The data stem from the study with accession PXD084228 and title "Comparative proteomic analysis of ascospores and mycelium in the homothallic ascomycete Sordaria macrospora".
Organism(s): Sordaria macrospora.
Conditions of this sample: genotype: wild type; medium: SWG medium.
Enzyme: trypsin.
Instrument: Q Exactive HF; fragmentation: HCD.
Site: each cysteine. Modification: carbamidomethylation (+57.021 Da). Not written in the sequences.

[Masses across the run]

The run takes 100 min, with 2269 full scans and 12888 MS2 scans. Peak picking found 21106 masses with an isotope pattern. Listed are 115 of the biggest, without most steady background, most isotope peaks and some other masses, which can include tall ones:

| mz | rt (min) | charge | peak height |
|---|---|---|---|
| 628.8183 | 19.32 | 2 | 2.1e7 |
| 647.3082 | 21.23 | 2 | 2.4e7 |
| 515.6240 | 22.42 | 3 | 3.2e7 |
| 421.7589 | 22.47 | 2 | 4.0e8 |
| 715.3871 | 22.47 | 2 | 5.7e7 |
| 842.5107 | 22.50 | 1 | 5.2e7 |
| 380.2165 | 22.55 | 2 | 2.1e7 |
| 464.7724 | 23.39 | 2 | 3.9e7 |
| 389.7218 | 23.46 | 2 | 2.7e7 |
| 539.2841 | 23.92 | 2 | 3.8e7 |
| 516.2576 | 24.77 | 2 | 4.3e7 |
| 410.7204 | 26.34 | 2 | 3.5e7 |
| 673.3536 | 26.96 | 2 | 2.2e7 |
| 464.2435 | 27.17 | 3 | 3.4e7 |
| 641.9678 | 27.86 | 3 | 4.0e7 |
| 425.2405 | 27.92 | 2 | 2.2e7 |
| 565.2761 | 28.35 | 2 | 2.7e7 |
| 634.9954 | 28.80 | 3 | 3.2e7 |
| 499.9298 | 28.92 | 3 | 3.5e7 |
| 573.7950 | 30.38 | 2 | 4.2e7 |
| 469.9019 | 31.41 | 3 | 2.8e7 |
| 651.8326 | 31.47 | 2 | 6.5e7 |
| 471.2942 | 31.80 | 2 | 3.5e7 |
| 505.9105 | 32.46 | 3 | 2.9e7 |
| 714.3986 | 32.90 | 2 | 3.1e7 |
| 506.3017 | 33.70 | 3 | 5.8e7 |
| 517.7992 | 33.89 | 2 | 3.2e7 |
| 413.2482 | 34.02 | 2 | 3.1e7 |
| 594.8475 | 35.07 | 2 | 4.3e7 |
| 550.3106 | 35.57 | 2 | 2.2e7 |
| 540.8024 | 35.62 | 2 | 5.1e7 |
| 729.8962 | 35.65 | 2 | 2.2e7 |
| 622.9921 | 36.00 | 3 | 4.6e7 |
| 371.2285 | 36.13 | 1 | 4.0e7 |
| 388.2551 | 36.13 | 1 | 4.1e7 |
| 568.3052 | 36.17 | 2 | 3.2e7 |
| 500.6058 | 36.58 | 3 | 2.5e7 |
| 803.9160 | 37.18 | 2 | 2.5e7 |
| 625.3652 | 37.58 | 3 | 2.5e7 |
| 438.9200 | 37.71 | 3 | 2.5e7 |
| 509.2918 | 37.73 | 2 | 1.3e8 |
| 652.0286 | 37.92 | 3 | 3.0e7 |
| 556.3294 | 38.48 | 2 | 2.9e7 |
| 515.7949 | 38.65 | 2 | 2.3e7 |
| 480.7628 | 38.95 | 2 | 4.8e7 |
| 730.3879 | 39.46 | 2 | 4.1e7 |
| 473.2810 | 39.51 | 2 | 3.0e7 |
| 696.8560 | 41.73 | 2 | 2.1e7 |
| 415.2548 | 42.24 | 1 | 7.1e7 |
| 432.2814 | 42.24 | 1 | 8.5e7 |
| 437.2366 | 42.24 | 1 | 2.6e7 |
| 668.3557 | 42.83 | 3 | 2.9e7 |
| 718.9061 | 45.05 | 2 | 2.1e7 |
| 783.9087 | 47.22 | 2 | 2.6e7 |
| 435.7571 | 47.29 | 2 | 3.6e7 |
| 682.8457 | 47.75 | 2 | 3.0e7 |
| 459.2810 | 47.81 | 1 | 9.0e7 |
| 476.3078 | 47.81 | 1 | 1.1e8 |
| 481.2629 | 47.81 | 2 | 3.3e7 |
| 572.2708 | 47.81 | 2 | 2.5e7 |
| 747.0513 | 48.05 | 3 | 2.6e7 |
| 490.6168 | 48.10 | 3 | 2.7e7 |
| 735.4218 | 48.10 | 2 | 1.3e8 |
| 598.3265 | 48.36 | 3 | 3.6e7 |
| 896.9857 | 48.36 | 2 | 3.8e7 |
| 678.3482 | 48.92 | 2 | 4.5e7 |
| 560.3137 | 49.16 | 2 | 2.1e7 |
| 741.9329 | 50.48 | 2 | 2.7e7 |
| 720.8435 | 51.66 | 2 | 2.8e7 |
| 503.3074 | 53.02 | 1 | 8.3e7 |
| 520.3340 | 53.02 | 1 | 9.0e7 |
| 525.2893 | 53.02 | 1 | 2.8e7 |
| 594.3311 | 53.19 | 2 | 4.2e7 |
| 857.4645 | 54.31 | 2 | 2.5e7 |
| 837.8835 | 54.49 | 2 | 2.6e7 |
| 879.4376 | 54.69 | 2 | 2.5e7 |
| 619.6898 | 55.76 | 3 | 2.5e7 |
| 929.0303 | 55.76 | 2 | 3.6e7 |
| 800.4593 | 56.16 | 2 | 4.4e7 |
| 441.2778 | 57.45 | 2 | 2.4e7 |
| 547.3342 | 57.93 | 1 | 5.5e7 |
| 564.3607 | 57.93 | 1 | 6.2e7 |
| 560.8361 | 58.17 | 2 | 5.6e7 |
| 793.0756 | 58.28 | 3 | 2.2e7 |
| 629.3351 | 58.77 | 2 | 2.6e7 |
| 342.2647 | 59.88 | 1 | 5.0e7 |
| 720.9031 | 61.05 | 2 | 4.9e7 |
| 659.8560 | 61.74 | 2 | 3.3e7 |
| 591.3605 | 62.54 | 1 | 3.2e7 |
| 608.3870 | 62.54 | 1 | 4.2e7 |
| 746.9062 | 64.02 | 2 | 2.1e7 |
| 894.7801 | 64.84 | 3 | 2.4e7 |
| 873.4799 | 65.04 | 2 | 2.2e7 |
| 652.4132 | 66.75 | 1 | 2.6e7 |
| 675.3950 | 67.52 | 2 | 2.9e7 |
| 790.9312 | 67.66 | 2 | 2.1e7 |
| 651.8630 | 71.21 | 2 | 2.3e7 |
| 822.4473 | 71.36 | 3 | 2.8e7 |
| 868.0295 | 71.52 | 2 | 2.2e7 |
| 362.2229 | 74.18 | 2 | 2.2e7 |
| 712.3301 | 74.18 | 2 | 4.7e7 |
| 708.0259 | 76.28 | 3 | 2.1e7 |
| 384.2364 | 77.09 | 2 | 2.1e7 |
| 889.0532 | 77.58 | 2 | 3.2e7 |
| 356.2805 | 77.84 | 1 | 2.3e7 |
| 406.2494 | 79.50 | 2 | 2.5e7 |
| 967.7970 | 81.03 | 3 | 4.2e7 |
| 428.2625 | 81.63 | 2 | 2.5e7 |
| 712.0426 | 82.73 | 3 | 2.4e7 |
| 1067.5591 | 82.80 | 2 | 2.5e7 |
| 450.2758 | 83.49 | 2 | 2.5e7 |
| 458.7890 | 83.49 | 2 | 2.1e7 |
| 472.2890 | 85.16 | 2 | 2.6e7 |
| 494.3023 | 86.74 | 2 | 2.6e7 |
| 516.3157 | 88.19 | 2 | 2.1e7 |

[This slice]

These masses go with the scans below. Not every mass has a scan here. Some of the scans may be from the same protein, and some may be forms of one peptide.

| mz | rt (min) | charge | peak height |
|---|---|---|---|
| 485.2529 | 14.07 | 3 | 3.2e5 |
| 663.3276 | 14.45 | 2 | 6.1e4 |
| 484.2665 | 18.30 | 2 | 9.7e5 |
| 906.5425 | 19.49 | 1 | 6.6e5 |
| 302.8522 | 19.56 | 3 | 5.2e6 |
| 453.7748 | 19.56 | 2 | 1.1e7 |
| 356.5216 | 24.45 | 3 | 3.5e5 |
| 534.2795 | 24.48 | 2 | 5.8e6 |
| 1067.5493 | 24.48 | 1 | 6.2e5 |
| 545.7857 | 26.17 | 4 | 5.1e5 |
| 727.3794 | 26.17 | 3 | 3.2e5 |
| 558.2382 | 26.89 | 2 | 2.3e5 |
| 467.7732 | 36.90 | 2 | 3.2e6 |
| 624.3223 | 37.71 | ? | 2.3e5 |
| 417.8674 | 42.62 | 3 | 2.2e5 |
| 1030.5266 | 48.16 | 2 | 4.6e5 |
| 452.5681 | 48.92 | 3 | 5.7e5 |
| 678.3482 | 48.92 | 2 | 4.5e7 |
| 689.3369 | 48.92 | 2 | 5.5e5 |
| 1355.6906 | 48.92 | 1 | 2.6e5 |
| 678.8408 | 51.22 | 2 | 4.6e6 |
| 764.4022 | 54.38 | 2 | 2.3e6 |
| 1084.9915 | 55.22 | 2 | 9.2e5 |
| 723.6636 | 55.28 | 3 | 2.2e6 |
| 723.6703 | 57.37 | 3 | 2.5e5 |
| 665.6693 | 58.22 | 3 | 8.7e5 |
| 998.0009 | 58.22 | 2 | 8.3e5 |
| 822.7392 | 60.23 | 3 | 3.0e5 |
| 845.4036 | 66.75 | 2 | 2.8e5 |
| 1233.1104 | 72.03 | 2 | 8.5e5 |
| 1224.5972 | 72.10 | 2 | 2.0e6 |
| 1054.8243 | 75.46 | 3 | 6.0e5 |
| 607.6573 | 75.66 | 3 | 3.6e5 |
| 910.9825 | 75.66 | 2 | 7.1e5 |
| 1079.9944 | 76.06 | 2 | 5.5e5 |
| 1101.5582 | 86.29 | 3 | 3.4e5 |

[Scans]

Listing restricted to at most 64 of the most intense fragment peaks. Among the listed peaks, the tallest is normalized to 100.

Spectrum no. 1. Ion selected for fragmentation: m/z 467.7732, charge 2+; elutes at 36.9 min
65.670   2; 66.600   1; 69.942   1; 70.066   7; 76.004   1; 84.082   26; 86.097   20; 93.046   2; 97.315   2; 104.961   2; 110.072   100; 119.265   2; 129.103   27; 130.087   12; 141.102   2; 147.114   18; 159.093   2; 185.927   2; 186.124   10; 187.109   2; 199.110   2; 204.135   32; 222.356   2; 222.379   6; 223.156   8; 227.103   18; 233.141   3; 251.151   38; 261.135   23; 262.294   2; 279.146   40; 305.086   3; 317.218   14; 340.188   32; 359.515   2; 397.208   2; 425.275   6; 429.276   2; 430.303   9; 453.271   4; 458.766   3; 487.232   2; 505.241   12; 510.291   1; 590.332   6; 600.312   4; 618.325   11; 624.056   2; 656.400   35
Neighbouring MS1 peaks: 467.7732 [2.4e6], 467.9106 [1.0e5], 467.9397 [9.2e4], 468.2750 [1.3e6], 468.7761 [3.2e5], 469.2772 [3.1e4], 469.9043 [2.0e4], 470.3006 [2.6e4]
Interpretation: (+27.99)-LHPELLGK, probability 90%
Protein: Fructose-bisphosphate aldolase (SMACR_08213, A0A8S8ZDL3)
Peak assignments:
70.066,P immonium
84.082,K-17 immonium
86.097,L/I immonium
110.072,H immonium
129.103,y_1-18
130.087,y_1-17
147.114,y_1
186.124,y_2-18
187.109,y_2-17
199.110,int PE-28
204.135,y_2
227.103,int PE
251.151,a_2
261.135,b_2-18
279.146,b_2
317.218,y_3
340.188,int PEL
430.303,y_4
453.271,int PELL
458.766,p-18^2
487.232,b_4-18
505.241,b_4
510.291,int PELLG
590.332,a_5
600.312,b_5-18
618.325,b_5
656.400,y_6

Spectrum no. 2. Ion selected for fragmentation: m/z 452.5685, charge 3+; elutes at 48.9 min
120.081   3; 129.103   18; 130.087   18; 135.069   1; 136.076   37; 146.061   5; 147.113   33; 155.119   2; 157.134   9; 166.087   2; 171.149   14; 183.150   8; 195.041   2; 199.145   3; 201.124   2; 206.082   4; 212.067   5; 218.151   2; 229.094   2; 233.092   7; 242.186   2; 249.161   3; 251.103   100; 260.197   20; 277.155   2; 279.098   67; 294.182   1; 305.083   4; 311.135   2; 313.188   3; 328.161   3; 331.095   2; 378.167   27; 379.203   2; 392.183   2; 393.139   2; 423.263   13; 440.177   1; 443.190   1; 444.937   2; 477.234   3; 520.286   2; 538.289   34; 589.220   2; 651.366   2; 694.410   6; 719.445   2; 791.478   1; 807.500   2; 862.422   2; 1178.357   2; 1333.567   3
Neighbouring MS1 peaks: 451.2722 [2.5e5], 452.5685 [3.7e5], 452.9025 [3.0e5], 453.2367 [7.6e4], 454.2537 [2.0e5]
Interpretation: DYVVNNIDYLK, probability 99%
Protein: Fructose-bisphosphate aldolase (SMACR_08213, A0A8S8ZDL3)
Peak assignments:
129.103,y_1-18
130.087,y_1-17
136.076,Y immonium
147.113,y_1
171.149,int VV-28
199.145,int VV
229.094,int NN
242.186,y_2-18
249.161,int YL-28
251.103,a_2
260.197,y_2
277.155,int YL
279.098,b_2
313.188,int VVN
328.161,int VNN
378.167,b_3
392.183,int IDY
423.263,y_3
477.234,b_4
538.289,y_4

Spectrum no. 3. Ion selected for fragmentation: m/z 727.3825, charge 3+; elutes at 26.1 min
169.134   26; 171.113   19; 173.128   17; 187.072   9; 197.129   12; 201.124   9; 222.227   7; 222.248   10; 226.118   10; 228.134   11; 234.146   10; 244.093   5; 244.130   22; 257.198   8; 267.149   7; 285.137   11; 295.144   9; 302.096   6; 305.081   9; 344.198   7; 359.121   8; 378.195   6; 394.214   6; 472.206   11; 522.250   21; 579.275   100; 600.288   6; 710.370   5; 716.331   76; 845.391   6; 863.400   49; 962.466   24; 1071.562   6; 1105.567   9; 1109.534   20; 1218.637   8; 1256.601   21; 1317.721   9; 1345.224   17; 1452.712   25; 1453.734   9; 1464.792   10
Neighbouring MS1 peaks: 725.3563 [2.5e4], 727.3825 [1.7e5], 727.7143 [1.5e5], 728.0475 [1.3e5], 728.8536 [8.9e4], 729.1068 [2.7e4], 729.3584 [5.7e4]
Interpretation: LGGEDKKPVFFVFHGGSGSSK, probability 99%
Protein: Fructose-bisphosphate aldolase (SMACR_08213, A0A8S8ZDL3)
Peak assignments:
169.134,int PV-28
171.113,b_2
187.072,int GE
197.129,int PV
228.134,b_3
234.146,y_2
244.093,int GGE
244.130,int DK
257.198,int KK
267.149,int FF-28
295.144,int FF
302.096,int GED
344.198,int PVF
359.121,int GGED
378.195,y_4
394.214,int VFF
472.206,b_5
522.250,y_6
579.275,y_7
600.288,b_6
710.370,b_7-18
716.331,y_8
845.391,y_9-18
863.400,y_9
962.466,y_10
1071.562,b_10
1109.534,y_11
1218.637,b_11
1256.601,y_12
1317.721,b_12
1452.712,y_14
1464.792,b_13

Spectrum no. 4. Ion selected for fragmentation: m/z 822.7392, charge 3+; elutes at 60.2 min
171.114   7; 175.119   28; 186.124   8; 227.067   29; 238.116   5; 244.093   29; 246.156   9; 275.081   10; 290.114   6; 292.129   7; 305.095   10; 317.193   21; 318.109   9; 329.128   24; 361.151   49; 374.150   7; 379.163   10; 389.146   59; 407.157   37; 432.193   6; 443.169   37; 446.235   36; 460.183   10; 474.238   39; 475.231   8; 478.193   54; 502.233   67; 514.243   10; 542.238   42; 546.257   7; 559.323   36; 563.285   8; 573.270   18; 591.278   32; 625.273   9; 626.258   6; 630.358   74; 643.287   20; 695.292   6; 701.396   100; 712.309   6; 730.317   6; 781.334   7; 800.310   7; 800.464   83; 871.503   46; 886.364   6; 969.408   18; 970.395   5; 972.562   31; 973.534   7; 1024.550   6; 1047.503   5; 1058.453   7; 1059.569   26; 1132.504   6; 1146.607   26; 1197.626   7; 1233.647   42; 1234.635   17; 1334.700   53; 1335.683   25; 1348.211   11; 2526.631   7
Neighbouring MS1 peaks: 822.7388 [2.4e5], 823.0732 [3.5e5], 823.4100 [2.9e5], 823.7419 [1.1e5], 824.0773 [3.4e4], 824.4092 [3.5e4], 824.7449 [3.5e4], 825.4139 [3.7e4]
Interpretation: AN(+0.98)GYAIPACNVTSSSTAVAALEAAR, probability 90%
Protein: Fructose-bisphosphate aldolase (SMACR_08213, A0A8S8ZDL3)
Peak assignments:
171.114,int AV
175.119,y_1
227.067,b_3-17
244.093,b_3
246.156,y_2
275.081,int CN
292.129,int GYA
317.193,y_3
329.128,int PAC
374.150,int CNV
379.163,a_4
389.146,b_4-18
407.157,b_4
443.169,int PACN
446.235,y_4
460.183,b_5-18
478.193,b_5
542.238,int PACNV
559.323,y_5
563.285,a_6
573.270,b_6-18
591.278,b_6
630.358,y_6
643.287,int PACNVT
701.396,y_7
800.464,y_8
871.503,y_9
1059.569,y_11
1132.504,b_11
1146.607,y_12
1233.647,y_13
1334.700,y_14

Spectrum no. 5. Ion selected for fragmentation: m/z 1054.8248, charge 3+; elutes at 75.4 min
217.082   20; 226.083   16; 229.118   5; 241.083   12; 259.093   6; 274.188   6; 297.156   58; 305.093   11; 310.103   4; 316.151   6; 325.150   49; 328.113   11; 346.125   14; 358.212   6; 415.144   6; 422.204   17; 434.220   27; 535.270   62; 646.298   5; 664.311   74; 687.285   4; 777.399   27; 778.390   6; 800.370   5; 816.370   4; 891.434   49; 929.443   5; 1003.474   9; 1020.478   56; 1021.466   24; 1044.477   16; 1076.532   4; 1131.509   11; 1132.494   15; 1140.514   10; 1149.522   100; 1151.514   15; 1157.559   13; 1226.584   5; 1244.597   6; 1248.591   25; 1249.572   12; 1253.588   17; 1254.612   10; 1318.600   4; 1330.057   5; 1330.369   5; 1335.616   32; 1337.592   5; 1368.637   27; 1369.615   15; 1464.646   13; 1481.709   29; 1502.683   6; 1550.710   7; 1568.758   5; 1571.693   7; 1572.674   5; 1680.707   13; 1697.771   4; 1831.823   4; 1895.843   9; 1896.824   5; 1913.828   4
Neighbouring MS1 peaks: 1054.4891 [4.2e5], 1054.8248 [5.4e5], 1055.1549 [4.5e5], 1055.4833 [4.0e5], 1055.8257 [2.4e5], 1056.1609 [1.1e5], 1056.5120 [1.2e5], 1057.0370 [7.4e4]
Interpretation: ANGVPLFSSHMIDLSEESVEENIETCVR, probability 90%
Protein: Fructose-bisphosphate aldolase (SMACR_08213, A0A8S8ZDL3)
Peak assignments:
217.082,int SE
226.083,b_3-17
229.118,int ID
241.083,int EE-18
259.093,int EE
274.188,y_2
316.151,int DLS
325.150,b_4-17
328.113,int SEE-18
346.125,int SEE
358.212,int PLF
422.204,b_5-17
434.220,y_3
535.270,y_4
646.298,y_5-18
664.311,y_5
777.399,y_6
891.434,y_7
1020.478,y_8
1131.509,y_9-18
1132.494,y_9-17
1149.522,y_9
1248.591,y_10
1254.612,b_12
1318.600,y_11-17
1335.616,y_11
1464.646,y_12
1680.707,y_14

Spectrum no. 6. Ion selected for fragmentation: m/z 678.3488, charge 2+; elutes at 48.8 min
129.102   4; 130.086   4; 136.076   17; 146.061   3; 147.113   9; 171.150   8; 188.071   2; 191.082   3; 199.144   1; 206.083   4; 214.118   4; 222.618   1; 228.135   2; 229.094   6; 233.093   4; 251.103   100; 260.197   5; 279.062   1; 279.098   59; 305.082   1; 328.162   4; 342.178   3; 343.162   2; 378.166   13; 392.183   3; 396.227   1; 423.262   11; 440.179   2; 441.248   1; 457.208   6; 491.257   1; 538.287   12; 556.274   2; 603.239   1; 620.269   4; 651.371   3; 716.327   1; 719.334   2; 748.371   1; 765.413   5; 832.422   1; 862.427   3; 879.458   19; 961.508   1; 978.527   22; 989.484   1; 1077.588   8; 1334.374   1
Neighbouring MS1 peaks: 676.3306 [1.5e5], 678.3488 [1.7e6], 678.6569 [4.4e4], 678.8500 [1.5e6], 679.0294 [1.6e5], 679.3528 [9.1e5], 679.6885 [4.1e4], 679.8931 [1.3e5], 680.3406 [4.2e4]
The same neutral mass as scan 2, at another charge and at about the same time. Recurring here: scan 2's b_2, b_3, y_1, y_2, y_3 and y_4.
Interpretation: DYVVNNIDYLK, probability 99%
Protein: Fructose-bisphosphate aldolase (SMACR_08213, A0A8S8ZDL3)
Peak assignments:
129.102,y_1-18
130.086,y_1-17
136.076,Y immonium
147.113,y_1
171.150,int VV-28
199.144,int VV
214.118,int VN
228.135,int NI
229.094,int NN
251.103,a_2
260.197,y_2
279.098,b_2
328.162,int VNN
342.178,int NNI
343.162,int NID
378.166,b_3
392.183,int IDY
423.262,y_3
441.248,int VNNI
457.208,int NNID
538.287,y_4
651.371,y_5
765.413,y_6
862.427,y_7-17
879.458,y_7
961.508,y_8-17
978.527,y_8
1077.588,y_9

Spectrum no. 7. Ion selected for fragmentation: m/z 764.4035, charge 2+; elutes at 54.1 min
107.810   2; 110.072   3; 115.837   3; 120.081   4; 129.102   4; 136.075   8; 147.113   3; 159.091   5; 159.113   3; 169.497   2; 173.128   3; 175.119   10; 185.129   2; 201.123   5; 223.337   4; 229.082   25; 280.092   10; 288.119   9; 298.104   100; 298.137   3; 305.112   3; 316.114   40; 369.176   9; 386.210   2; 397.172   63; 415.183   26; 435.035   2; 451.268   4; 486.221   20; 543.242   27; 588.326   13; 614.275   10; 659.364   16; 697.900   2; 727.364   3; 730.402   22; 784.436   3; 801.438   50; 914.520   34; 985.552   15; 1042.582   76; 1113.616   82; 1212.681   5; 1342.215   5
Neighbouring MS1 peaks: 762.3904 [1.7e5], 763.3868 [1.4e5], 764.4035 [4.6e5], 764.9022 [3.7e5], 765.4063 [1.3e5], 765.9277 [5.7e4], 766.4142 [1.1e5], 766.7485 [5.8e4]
Interpretation: (+27.99)-EASVAGAIAAAHYIR, probability 90%
Protein: Fructose-bisphosphate aldolase (SMACR_08213, A0A8S8ZDL3)
Peak assignments:
110.072,H immonium
136.075,Y immonium
175.119,y_1
185.129,int AI
229.082,b_2
288.119,a_3
298.104,b_3-18
316.114,b_3
397.172,b_4-18
415.183,b_4
451.268,y_3
486.221,b_5
543.242,b_6
588.326,y_4
614.275,b_7
659.364,y_5
727.364,b_8
730.402,y_6
801.438,y_7
914.520,y_8
985.552,y_9
1042.582,y_10
1113.616,y_11
1212.681,y_12

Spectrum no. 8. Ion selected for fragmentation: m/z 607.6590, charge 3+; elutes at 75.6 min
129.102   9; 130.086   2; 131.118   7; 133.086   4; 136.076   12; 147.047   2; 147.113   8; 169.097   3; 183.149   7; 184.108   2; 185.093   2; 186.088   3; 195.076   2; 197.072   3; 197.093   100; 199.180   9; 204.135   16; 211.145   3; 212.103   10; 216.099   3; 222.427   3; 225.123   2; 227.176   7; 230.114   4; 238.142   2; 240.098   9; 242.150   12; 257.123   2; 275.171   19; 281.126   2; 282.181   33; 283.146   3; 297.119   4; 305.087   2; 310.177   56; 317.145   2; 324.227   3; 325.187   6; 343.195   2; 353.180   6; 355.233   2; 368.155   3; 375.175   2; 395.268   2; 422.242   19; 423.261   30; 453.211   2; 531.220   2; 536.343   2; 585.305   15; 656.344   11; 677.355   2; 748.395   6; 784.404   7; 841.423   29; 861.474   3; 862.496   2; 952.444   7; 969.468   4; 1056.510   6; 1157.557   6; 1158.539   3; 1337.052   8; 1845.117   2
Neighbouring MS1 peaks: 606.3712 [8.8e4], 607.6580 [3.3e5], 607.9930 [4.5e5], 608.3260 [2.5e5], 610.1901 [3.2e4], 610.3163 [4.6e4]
Interpretation: (+27.99)-APIILQTSQGGAAYFAGK, probability 85%
Protein: Fructose-bisphosphate aldolase (SMACR_08213, A0A8S8ZDL3)
Peak assignments:
129.102,y_1-18
130.086,y_1-17
136.076,Y immonium
147.113,y_1
169.097,a_2
183.149,int PI-28
186.088,int QG
197.093,b_2
199.180,int II-28
204.135,y_2
211.145,int PI
212.103,int QT-18
216.099,int SQ
227.176,int II
230.114,int QT
242.150,int LQ
257.123,int GGAA
275.171,y_3
282.181,a_3
310.177,b_3
317.145,int QTS
324.227,int PII
325.187,int LQT-18
343.195,int LQT
355.233,int ILQ
395.268,a_4
422.242,y_4
423.261,b_4
453.211,int AAYF
536.343,b_5
585.305,y_5
656.344,y_6
784.404,y_8
841.423,y_9
861.474,y_17^2
952.444,y_10-17
969.468,y_10
1056.510,y_11
1157.557,y_12

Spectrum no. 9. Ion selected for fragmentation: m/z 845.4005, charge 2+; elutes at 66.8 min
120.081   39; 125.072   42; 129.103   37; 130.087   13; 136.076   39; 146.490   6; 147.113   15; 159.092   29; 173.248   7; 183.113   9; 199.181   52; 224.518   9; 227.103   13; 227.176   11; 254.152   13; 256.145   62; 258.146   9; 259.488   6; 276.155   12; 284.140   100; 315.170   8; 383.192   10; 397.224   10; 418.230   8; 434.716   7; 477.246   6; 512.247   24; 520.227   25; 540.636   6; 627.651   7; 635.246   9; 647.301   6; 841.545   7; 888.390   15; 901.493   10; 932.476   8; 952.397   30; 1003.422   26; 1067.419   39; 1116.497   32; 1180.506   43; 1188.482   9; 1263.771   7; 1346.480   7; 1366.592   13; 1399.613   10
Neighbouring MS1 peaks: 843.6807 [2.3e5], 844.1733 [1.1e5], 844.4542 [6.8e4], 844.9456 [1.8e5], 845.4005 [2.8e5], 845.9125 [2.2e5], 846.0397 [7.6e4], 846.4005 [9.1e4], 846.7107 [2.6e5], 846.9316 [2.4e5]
Interpretation: LLPWLDGM(+15.99)LDEDEK, probability 90%
Protein: Fructose-bisphosphate aldolase (SMACR_08213, A0A8S8ZDL3)
Peak assignments:
129.103,y_1-18
130.087,y_1-17
147.113,y_1
159.092,W immonium
199.181,a_2
227.176,b_2
258.146,y_2-18
276.155,y_2
397.224,int LPW
520.227,y_4
635.246,y_5
952.397,y_8
1003.422,y_9-64
1067.419,y_9
1180.506,y_10
1366.592,y_11

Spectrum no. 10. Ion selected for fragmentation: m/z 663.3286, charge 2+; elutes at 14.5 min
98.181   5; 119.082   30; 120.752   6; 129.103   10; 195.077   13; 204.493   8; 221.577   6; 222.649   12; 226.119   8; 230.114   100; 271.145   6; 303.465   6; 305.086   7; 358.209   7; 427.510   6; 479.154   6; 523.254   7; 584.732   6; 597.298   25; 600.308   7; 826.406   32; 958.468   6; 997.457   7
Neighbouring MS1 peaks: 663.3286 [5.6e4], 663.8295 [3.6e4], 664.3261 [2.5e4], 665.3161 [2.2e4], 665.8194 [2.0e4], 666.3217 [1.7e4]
Interpretation: TQVGNPEGANKPN, probability 99%
Protein: Fructose-bisphosphate aldolase (SMACR_08213, A0A8S8ZDL3)
Peak assignments:
230.114,b_2
358.209,y_3
597.298,b_6
600.308,y_6
826.406,y_8
997.457,y_10

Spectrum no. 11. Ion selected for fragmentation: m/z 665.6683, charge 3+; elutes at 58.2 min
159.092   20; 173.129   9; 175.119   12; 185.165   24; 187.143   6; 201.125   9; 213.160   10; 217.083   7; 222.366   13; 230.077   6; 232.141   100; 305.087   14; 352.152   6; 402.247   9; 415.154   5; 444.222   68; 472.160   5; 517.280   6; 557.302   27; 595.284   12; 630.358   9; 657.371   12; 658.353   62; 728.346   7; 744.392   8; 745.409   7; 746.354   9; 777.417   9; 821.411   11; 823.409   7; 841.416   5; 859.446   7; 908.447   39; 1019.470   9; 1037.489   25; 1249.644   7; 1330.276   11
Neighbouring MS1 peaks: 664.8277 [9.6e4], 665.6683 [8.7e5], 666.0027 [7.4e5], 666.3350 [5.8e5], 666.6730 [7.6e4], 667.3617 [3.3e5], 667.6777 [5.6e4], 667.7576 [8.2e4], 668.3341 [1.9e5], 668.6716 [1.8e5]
Interpretation: LSEDTTVLVESYTLPDGR, probability 99%
Protein: Actin-related protein 2 (SMACR_06923, A0A8S8ZVW7)
Peak assignments:
173.129,a_2
175.119,y_1
185.165,int VL-28
201.125,b_2
213.160,int VL
217.083,int SE
232.141,y_2
352.152,int SYT
444.222,y_4
557.302,y_5
658.353,y_6
728.346,b_7-18
746.354,b_7
821.411,y_7
841.416,b_8-18
859.446,b_8
908.447,y_8
1019.470,y_9-18
1037.489,y_9
1249.644,y_11

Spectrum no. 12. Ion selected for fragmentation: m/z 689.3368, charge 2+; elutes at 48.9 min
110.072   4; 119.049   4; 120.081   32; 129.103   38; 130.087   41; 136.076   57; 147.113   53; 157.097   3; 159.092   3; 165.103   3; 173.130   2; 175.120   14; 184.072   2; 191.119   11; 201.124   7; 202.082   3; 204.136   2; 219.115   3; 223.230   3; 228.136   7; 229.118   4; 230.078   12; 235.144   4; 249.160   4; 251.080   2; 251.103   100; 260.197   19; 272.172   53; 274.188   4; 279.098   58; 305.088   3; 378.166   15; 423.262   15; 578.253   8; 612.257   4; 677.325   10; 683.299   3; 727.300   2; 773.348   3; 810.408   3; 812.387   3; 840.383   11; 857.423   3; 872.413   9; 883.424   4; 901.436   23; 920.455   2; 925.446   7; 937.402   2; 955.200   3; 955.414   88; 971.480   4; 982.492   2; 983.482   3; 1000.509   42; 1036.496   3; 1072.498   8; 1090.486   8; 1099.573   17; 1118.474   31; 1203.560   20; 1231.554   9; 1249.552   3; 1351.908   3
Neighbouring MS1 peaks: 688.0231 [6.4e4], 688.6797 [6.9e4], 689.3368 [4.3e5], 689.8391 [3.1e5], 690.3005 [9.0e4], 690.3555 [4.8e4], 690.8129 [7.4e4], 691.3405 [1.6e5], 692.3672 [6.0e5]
Interpretation: no peptide assigned

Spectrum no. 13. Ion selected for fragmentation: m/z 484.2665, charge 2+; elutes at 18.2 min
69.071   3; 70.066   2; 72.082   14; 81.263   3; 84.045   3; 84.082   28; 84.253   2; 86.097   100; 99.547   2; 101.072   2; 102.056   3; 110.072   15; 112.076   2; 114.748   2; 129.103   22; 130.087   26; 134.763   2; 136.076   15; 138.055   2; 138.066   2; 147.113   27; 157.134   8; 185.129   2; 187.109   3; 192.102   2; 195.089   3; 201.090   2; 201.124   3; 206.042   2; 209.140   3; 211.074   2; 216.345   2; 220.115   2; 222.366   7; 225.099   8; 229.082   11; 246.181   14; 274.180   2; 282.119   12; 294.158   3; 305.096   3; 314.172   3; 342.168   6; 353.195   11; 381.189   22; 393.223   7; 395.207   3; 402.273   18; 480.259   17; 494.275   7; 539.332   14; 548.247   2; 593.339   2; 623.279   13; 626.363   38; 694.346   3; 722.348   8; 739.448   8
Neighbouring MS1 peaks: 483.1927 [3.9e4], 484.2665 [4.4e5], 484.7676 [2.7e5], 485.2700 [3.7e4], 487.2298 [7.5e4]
Interpretation: (+27.99)-EAISHGVVK, probability 85%
Protein: Fructose-bisphosphate aldolase (SMACR_08213, A0A8S8ZDL3)
Peak assignments:
72.082,V immonium
84.045,E-18 immonium
84.082,K-17 immonium
86.097,L/I immonium
102.056,E immonium
110.072,H immonium
129.103,y_1-18
130.087,y_1-17
147.113,y_1
157.134,int AI-28
185.129,int AI
195.089,int HG
201.090,a_2
201.124,int IS
211.074,b_2-18
225.099,int SH
229.082,b_2
246.181,y_2
282.119,int SHG
294.158,int HGV
314.172,a_3
342.168,b_3
381.189,int SHGV
393.223,int HGVV
395.207,int ISHG
402.273,y_4
539.332,y_5
548.247,b_5-18
623.279,b_6
626.363,y_6
722.348,b_7
739.448,y_7

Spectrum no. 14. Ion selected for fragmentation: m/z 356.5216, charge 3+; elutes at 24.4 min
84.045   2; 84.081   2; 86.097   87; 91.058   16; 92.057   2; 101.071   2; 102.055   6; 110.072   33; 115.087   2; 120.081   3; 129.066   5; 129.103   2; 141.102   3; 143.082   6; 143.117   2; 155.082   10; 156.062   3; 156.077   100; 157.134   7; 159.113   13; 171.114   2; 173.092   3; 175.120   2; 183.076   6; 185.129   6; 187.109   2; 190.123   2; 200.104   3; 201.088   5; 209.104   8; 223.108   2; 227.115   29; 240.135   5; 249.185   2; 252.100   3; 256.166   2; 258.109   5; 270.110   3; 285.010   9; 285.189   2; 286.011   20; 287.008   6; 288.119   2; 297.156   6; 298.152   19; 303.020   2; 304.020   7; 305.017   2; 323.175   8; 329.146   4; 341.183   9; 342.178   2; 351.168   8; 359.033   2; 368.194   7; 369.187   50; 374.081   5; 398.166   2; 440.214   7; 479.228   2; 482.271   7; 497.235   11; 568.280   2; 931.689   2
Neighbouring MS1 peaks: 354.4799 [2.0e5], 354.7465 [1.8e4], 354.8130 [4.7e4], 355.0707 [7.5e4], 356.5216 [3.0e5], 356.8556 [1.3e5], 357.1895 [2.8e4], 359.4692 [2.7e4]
Interpretation: EASVAGAIAAAH, probability 99%
Protein: Fructose-bisphosphate aldolase (SMACR_08213, A0A8S8ZDL3)
Peak assignments:
84.045,E-18 immonium
86.097,L/I immonium
101.071,int AG-28
102.055,a_1
110.072,H immonium
115.087,int AA-28
129.066,int AG
143.082,int AA
143.117,int VA-28
156.077,y_1
157.134,int AI-28
159.113,int SV-28
171.114,int VA
173.092,a_2
183.076,b_2-18
185.129,int AI
187.109,int SV
200.104,int AGA
201.088,b_2
209.104,y_2-18
227.115,y_2
256.166,int AIA
270.110,b_3-18
288.119,b_3
298.152,y_3
341.183,y_8^2
369.187,y_4
440.214,b_5-18
482.271,y_5
497.235,b_6-18
568.280,b_7-18

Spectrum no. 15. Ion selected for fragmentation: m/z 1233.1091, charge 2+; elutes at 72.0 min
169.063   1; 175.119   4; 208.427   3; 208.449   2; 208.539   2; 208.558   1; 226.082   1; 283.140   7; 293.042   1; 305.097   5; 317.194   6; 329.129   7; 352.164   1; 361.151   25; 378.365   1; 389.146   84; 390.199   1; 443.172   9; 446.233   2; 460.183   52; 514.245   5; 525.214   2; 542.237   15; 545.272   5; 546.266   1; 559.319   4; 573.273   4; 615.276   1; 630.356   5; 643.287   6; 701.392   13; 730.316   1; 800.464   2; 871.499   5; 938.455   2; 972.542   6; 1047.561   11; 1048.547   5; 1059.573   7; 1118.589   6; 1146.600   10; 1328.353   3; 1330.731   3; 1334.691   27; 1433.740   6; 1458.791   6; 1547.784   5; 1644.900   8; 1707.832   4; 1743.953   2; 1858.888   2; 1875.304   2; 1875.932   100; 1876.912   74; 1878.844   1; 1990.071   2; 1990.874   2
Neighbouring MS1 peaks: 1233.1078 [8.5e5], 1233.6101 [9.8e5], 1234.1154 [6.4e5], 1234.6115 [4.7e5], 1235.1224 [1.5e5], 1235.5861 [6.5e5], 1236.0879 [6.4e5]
Relative to scan 4, the neutral mass is about 0.99 Da lighter. Recurring here: that scan's y_5, y_6, y_7, y_8, y_9, y_11, y_12 and y_14.
Interpretation: ANGYAIPACNVTSSSTAVAALEAAR, probability 99%
Protein: Fructose-bisphosphate aldolase (SMACR_08213, A0A8S8ZDL3)
Peak assignments:
169.063,b_2-17
175.119,y_1
226.082,b_3-17
317.194,y_3
329.129,int PAC
389.146,b_4-17
443.172,int PACN
446.233,y_4
460.183,b_5-17
542.237,int PACNV
559.319,y_5
573.273,b_6-17
630.356,y_6
643.287,int PACNVT
701.392,y_7
800.464,y_8
871.499,y_9
938.455,y_19^2
972.542,y_10
1059.573,y_11
1146.600,y_12
1334.691,y_14
1433.740,y_15
1547.784,y_16
1707.832,y_17
1858.888,y_19-17
1875.932,y_19

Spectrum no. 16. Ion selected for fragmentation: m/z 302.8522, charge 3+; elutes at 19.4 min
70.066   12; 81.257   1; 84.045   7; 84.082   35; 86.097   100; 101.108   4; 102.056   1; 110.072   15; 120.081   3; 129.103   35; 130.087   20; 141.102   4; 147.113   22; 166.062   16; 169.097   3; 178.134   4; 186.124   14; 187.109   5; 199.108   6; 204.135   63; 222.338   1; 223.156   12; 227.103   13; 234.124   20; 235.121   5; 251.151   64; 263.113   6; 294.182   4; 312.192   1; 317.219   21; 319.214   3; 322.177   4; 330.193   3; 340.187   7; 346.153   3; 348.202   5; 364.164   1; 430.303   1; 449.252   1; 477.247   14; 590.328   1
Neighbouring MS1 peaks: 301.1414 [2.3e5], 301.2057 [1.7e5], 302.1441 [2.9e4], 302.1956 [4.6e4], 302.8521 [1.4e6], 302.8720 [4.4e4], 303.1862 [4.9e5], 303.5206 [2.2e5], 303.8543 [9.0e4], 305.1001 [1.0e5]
Compared with scan 1, the neutral mass is about 28.00 Da lighter. Shared peaks include scan 1's y_1, y_2, y_3 and y_4. Shifted by that mass: that scan's b_2 to 251.151, b_4 to 477.247, b_5 to 590.328.
Interpretation: LHPELLGK, probability 99%
Protein: Fructose-bisphosphate aldolase (SMACR_08213, A0A8S8ZDL3)
Peak assignments:
70.066,P immonium
84.045,E-18 immonium
84.082,K-17 immonium
86.097,L/I immonium
101.108,K immonium
102.056,E immonium
110.072,H immonium
129.103,y_1-18
130.087,y_1-17
147.113,y_1
186.124,y_2-18
187.109,y_2-17
199.108,int PE-28
204.135,y_2
223.156,a_2
227.103,int PE
235.121,int HP
251.151,b_2
317.219,y_3
322.177,int PEL-18
330.193,b_3-18
340.187,int PEL
346.153,int HPE-18
348.202,b_3
364.164,int HPE
430.303,y_4
449.252,a_4
477.247,b_4
590.328,b_5

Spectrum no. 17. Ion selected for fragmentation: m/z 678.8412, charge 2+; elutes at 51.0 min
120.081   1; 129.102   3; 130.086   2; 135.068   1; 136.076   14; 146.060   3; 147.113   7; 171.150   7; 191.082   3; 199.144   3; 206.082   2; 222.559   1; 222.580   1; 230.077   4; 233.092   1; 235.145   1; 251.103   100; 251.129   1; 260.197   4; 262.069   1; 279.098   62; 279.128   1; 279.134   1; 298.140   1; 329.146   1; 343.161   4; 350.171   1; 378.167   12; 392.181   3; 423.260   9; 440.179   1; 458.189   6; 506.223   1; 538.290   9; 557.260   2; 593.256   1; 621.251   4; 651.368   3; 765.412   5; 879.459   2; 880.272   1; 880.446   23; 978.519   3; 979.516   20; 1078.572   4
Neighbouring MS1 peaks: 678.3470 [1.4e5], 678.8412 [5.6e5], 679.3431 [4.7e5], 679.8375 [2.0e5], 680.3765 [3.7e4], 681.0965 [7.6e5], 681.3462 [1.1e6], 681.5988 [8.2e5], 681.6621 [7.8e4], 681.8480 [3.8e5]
Relative to scan 2, the neutral mass is about 0.98 Da heavier. Recurring here: scan 2's b_2, b_3, y_1, y_2, y_3 and y_4.
Interpretation: DYVVN(+0.98)NIDYLK, probability 95%
Protein: Fructose-bisphosphate aldolase (SMACR_08213, A0A8S8ZDL3)
Peak assignments:
129.102,y_1-18
130.086,y_1-17
136.076,Y immonium
147.113,y_1
171.150,int VV-28
199.144,int VV
230.077,int N(+0.98)N
251.103,a_2
260.197,y_2
279.098,b_2
329.146,int VN(+0.98)N
343.161,int N(+0.98)NI
350.171,a_3
378.167,b_3
392.181,int IDY
423.260,y_3
458.189,int N(+0.98)NID
506.223,int NIDY
538.290,y_4
651.368,y_5
765.412,y_6
880.446,y_7
979.516,y_8
1078.572,y_9

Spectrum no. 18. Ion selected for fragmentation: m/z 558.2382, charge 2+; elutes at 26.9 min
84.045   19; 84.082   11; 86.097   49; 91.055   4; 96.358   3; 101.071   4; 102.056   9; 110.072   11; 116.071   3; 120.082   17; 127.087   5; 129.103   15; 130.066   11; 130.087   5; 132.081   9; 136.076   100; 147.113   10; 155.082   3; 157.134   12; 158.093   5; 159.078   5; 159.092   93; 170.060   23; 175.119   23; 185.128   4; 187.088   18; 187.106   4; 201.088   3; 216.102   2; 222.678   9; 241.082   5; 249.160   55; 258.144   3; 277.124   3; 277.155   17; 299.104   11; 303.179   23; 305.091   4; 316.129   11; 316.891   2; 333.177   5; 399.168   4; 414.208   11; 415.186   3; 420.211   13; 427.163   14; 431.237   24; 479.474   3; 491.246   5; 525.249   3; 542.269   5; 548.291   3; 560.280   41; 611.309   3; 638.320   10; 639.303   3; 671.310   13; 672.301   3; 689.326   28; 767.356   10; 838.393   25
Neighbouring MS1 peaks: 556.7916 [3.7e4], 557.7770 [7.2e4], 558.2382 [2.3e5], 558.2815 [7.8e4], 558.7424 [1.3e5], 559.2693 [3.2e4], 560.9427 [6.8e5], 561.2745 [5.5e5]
Interpretation: (-17.03)-QEWEEQGAR, probability 90%
Protein: Actin-related protein 2 (SMACR_06923, A0A8S8ZVW7)
Peak assignments:
84.045,a_1
101.071,Q immonium
102.056,E immonium
158.093,y_1-17
159.092,W immonium
175.119,y_1
241.082,b_2
303.179,y_3
399.168,a_3
414.208,y_4-17
427.163,b_3
431.237,y_4
542.269,y_5-18
560.280,y_5
671.310,y_6-18
672.301,y_6-17
689.326,y_6

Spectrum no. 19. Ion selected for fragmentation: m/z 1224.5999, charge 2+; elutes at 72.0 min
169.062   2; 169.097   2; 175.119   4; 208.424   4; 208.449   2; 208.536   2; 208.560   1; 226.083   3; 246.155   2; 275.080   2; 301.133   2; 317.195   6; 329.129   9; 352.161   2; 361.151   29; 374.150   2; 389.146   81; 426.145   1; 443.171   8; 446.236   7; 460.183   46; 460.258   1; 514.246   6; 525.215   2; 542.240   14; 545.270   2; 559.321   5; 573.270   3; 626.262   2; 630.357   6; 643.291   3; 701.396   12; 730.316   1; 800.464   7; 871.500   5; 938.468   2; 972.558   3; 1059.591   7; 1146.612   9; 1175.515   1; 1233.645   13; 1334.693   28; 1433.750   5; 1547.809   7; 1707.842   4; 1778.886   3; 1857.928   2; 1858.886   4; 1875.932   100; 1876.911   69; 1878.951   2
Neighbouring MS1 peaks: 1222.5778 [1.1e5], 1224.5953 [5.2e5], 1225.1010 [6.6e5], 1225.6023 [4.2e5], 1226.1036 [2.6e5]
Against scan 15, the neutral mass is about 17.02 Da lighter. The peaks in common include scan 15's y_11, y_12, y_14, y_15, y_16, y_17, y_19 and y_19^2.
Interpretation: AN(-17.03)GYAIPACNVTSSSTAVAALEAAR, probability 70%
Protein: Fructose-bisphosphate aldolase (SMACR_08213, A0A8S8ZDL3), if the peptide is right
Peak assignments:
169.062,b_2
169.097,int PA
175.119,y_1
226.083,b_3
246.155,y_2
275.080,int CN
317.195,y_3
329.129,int PAC
361.151,a_4
374.150,int CNV
389.146,b_4
443.171,int PACN
446.236,y_4
460.183,b_5
542.240,int PACNV
545.270,a_6
559.321,y_5
573.270,b_6
630.357,y_6
643.291,int PACNVT
701.396,y_7
800.464,y_8
871.500,y_9
938.468,y_19^2
972.558,y_10
1059.591,y_11
1146.612,y_12
1233.645,y_13
1334.693,y_14
1433.750,y_15
1547.809,y_16
1707.842,y_17
1778.886,y_18
1857.928,y_19-18
1858.886,y_19-17
1875.932,y_19

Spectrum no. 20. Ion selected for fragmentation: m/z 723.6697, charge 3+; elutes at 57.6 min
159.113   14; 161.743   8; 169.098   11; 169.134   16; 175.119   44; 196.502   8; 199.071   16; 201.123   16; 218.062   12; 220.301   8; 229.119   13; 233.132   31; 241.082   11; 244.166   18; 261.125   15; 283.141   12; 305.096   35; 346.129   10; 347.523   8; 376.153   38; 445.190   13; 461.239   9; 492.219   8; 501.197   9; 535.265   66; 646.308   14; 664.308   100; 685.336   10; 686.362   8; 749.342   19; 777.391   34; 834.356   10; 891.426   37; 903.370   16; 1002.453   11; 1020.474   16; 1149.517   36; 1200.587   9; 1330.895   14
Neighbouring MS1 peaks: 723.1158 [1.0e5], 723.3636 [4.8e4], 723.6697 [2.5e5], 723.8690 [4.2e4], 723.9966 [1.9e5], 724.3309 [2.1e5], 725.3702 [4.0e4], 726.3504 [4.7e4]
Relative to scan 5, the neutral mass is about 993.47 Da lighter. Shared peaks include that scan's y_4, y_5, y_6 and y_7.
Interpretation: M(+15.99)IDLSEESVEENIETCVR, probability 99%
Protein: Fructose-bisphosphate aldolase (SMACR_08213, A0A8S8ZDL3)
Peak assignments:
175.119,y_1
201.123,int LS
229.119,int ID
233.132,a_2
261.125,b_2
376.153,b_3
445.190,int DLSE
535.265,y_4
664.308,y_5
777.391,y_6
834.356,b_7
891.426,y_7
903.370,b_8-18
1002.453,b_9-18

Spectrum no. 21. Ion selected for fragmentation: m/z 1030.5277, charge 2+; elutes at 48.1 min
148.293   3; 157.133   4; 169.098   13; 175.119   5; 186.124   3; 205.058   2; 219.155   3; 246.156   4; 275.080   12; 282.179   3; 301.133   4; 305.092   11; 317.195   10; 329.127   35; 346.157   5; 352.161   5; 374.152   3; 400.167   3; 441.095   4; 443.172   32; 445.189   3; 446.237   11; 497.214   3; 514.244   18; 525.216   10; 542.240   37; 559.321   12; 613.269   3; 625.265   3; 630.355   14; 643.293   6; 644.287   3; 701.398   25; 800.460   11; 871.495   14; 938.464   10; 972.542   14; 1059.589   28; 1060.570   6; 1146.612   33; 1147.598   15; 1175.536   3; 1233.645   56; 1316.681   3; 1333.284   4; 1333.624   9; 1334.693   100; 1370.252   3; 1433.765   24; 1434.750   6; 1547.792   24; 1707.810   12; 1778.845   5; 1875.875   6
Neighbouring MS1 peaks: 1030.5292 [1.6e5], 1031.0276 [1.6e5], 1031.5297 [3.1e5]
Relative to scan 15, this peptide measures about 405.16 Da lighter. Recurring here: that scan's y_10, y_11, y_12, y_14, y_15, y_16, y_17 and y_19^2.
Interpretation: AIPACNVTSSSTAVAALEAAR, probability 99%
Protein: Fructose-bisphosphate aldolase (SMACR_08213, A0A8S8ZDL3)
Peak assignments:
157.133,a_2
169.098,int PA
175.119,y_1
246.156,y_2
275.080,int CN
282.179,b_3
317.195,y_3
329.127,int PAC
443.172,int PACN
445.189,int ACNV
446.237,y_4
542.240,int PACNV
559.321,y_5
630.355,y_6
701.398,y_7
800.460,y_8
871.495,y_9
938.464,y_19^2
972.542,y_10
1059.589,y_11
1146.612,y_12
1233.645,y_13
1316.681,y_14-18
1334.693,y_14
1433.765,y_15
1547.792,y_16
1707.810,y_17
1778.845,y_18

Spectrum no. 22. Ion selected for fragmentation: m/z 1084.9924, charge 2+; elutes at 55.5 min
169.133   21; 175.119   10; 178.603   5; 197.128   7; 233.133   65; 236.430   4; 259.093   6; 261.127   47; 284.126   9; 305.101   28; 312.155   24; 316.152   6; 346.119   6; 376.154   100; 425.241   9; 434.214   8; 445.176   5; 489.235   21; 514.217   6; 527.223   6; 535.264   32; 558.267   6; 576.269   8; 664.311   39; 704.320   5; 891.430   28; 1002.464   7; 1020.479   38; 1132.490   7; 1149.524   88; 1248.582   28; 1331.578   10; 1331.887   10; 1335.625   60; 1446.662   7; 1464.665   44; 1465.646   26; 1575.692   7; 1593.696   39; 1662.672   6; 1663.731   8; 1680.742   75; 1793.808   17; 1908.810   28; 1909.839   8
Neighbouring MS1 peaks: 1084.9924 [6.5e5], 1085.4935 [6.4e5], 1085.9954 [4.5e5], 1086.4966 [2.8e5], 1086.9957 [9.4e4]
Same neutral mass as scan 20, in a different charge state, but 2 min earlier. Recurring here: scan 20's b_2, b_3, y_1, y_4, y_5 and y_7.
Interpretation: M(+15.99)IDLSEESVEENIETCVR, probability 99%
Protein: Fructose-bisphosphate aldolase (SMACR_08213, A0A8S8ZDL3)
Peak assignments:
175.119,y_1
197.128,b_2-64
233.133,a_2
259.093,int EE
261.127,b_2
312.155,b_3-64
316.152,int DLS
376.154,b_3
425.241,b_4-64
434.214,y_3
489.235,b_4
535.264,y_4
558.267,b_5-18
576.269,b_5
664.311,y_5
891.430,y_7
1002.464,b_9-18
1020.479,y_8
1132.490,y_9-17
1149.524,y_9
1248.582,y_10
1335.625,y_11
1446.662,y_12-18
1464.665,y_12
1575.692,y_13-18
1593.696,y_13
1663.731,y_14-17
1680.742,y_14
1793.808,y_15

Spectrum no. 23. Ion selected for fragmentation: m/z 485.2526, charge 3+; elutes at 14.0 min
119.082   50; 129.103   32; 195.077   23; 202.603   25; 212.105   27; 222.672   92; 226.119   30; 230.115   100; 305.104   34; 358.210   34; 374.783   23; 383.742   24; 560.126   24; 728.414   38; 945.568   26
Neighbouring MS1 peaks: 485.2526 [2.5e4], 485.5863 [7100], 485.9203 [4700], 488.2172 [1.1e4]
Interpretation: TQVGNPEGANKPNK, probability 60%
Protein: Fructose-bisphosphate aldolase (SMACR_08213, A0A8S8ZDL3), if the peptide is right
Peak assignments:
129.103,y_1-18
212.105,b_2-18
230.115,b_2
358.210,y_3
728.414,y_7

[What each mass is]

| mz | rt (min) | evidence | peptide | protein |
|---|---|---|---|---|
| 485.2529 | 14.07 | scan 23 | TQVGNPEGANKPNK (uncertain) | Fructose-bisphosphate aldolase (A0A8S8ZDL3), if the peptide is right |
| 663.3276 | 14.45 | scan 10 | TQVGNPEGANKPN | Fructose-bisphosphate aldolase (A0A8S8ZDL3) |
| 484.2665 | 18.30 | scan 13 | (+27.99)-EAISHGVVK | Fructose-bisphosphate aldolase (A0A8S8ZDL3) |
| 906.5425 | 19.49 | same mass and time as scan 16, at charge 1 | LHPELLGK | Fructose-bisphosphate aldolase (A0A8S8ZDL3) |
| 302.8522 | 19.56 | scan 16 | LHPELLGK | Fructose-bisphosphate aldolase (A0A8S8ZDL3) |
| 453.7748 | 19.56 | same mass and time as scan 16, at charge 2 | LHPELLGK | Fructose-bisphosphate aldolase (A0A8S8ZDL3) |
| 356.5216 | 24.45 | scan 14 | EASVAGAIAAAH | Fructose-bisphosphate aldolase (A0A8S8ZDL3) |
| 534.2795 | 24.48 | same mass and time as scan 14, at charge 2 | EASVAGAIAAAH | Fructose-bisphosphate aldolase (A0A8S8ZDL3) |
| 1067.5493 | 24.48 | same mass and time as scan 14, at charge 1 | EASVAGAIAAAH | Fructose-bisphosphate aldolase (A0A8S8ZDL3) |
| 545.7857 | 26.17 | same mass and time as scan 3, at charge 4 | LGGEDKKPVFFVFHGGSGSSK | Fructose-bisphosphate aldolase (A0A8S8ZDL3) |
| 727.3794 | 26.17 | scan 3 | LGGEDKKPVFFVFHGGSGSSK | Fructose-bisphosphate aldolase (A0A8S8ZDL3) |
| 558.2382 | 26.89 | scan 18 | (-17.03)-QEWEEQGAR | Actin-related protein 2 (A0A8S8ZVW7) |
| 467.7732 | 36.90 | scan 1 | (+27.99)-LHPELLGK | Fructose-bisphosphate aldolase (A0A8S8ZDL3) |
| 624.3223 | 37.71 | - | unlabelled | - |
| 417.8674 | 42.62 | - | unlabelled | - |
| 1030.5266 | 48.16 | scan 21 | AIPACNVTSSSTAVAALEAAR | Fructose-bisphosphate aldolase (A0A8S8ZDL3) |
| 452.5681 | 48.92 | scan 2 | DYVVNNIDYLK | Fructose-bisphosphate aldolase (A0A8S8ZDL3) |
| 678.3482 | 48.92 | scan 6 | DYVVNNIDYLK | Fructose-bisphosphate aldolase (A0A8S8ZDL3) |
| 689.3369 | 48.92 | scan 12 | unlabelled | - |
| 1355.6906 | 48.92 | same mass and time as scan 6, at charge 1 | DYVVNNIDYLK | Fructose-bisphosphate aldolase (A0A8S8ZDL3) |
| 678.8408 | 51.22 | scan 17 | DYVVN(+0.98)NIDYLK | Fructose-bisphosphate aldolase (A0A8S8ZDL3) |
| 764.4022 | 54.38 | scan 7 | (+27.99)-EASVAGAIAAAHYIR | Fructose-bisphosphate aldolase (A0A8S8ZDL3) |
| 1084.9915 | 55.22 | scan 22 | M(+15.99)IDLSEESVEENIETCVR | Fructose-bisphosphate aldolase (A0A8S8ZDL3) |
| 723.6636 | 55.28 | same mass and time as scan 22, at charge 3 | M(+15.99)IDLSEESVEENIETCVR | Fructose-bisphosphate aldolase (A0A8S8ZDL3) |
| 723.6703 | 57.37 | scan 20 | M(+15.99)IDLSEESVEENIETCVR | Fructose-bisphosphate aldolase (A0A8S8ZDL3) |
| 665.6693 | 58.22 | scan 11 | LSEDTTVLVESYTLPDGR | Actin-related protein 2 (A0A8S8ZVW7) |
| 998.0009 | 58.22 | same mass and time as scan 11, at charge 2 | LSEDTTVLVESYTLPDGR | Actin-related protein 2 (A0A8S8ZVW7) |
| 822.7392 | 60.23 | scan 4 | AN(+0.98)GYAIPACNVTSSSTAVAALEAAR | Fructose-bisphosphate aldolase (A0A8S8ZDL3) |
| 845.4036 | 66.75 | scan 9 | LLPWLDGM(+15.99)LDEDEK | Fructose-bisphosphate aldolase (A0A8S8ZDL3) |
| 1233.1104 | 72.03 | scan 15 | ANGYAIPACNVTSSSTAVAALEAAR | Fructose-bisphosphate aldolase (A0A8S8ZDL3) |
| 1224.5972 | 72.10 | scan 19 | AN(-17.03)GYAIPACNVTSSSTAVAALEAAR (uncertain) | Fructose-bisphosphate aldolase (A0A8S8ZDL3), if the peptide is right |
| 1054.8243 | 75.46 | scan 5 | ANGVPLFSSHMIDLSEESVEENIETCVR | Fructose-bisphosphate aldolase (A0A8S8ZDL3) |
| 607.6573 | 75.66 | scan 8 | (+27.99)-APIILQTSQGGAAYFAGK | Fructose-bisphosphate aldolase (A0A8S8ZDL3) |
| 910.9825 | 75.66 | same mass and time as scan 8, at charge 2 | (+27.99)-APIILQTSQGGAAYFAGK | Fructose-bisphosphate aldolase (A0A8S8ZDL3) |
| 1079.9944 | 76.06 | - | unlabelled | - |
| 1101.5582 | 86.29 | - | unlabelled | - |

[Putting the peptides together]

- Scans 1, 2, 3, 4, 5, 6, 7, 8, 9, 10, 13, 14, 15, 16, 17, 20, 21 and 22: 13 peptides of Fructose-bisphosphate aldolase (SMACR_08213, A0A8S8ZDL3). These scans cover residues 28-52, 56-73, 83-97, 118-131, 135-162, 239-246, 255-275, 280-288 and 305-328 of its 362 residues. Scans 19 and 23 may belong here too.
- Scans 11 and 18: 2 peptides of Actin-related protein 2 (SMACR_06923, A0A8S8ZVW7). These scans cover residues 236-253 and 379-387 of its 395 residues.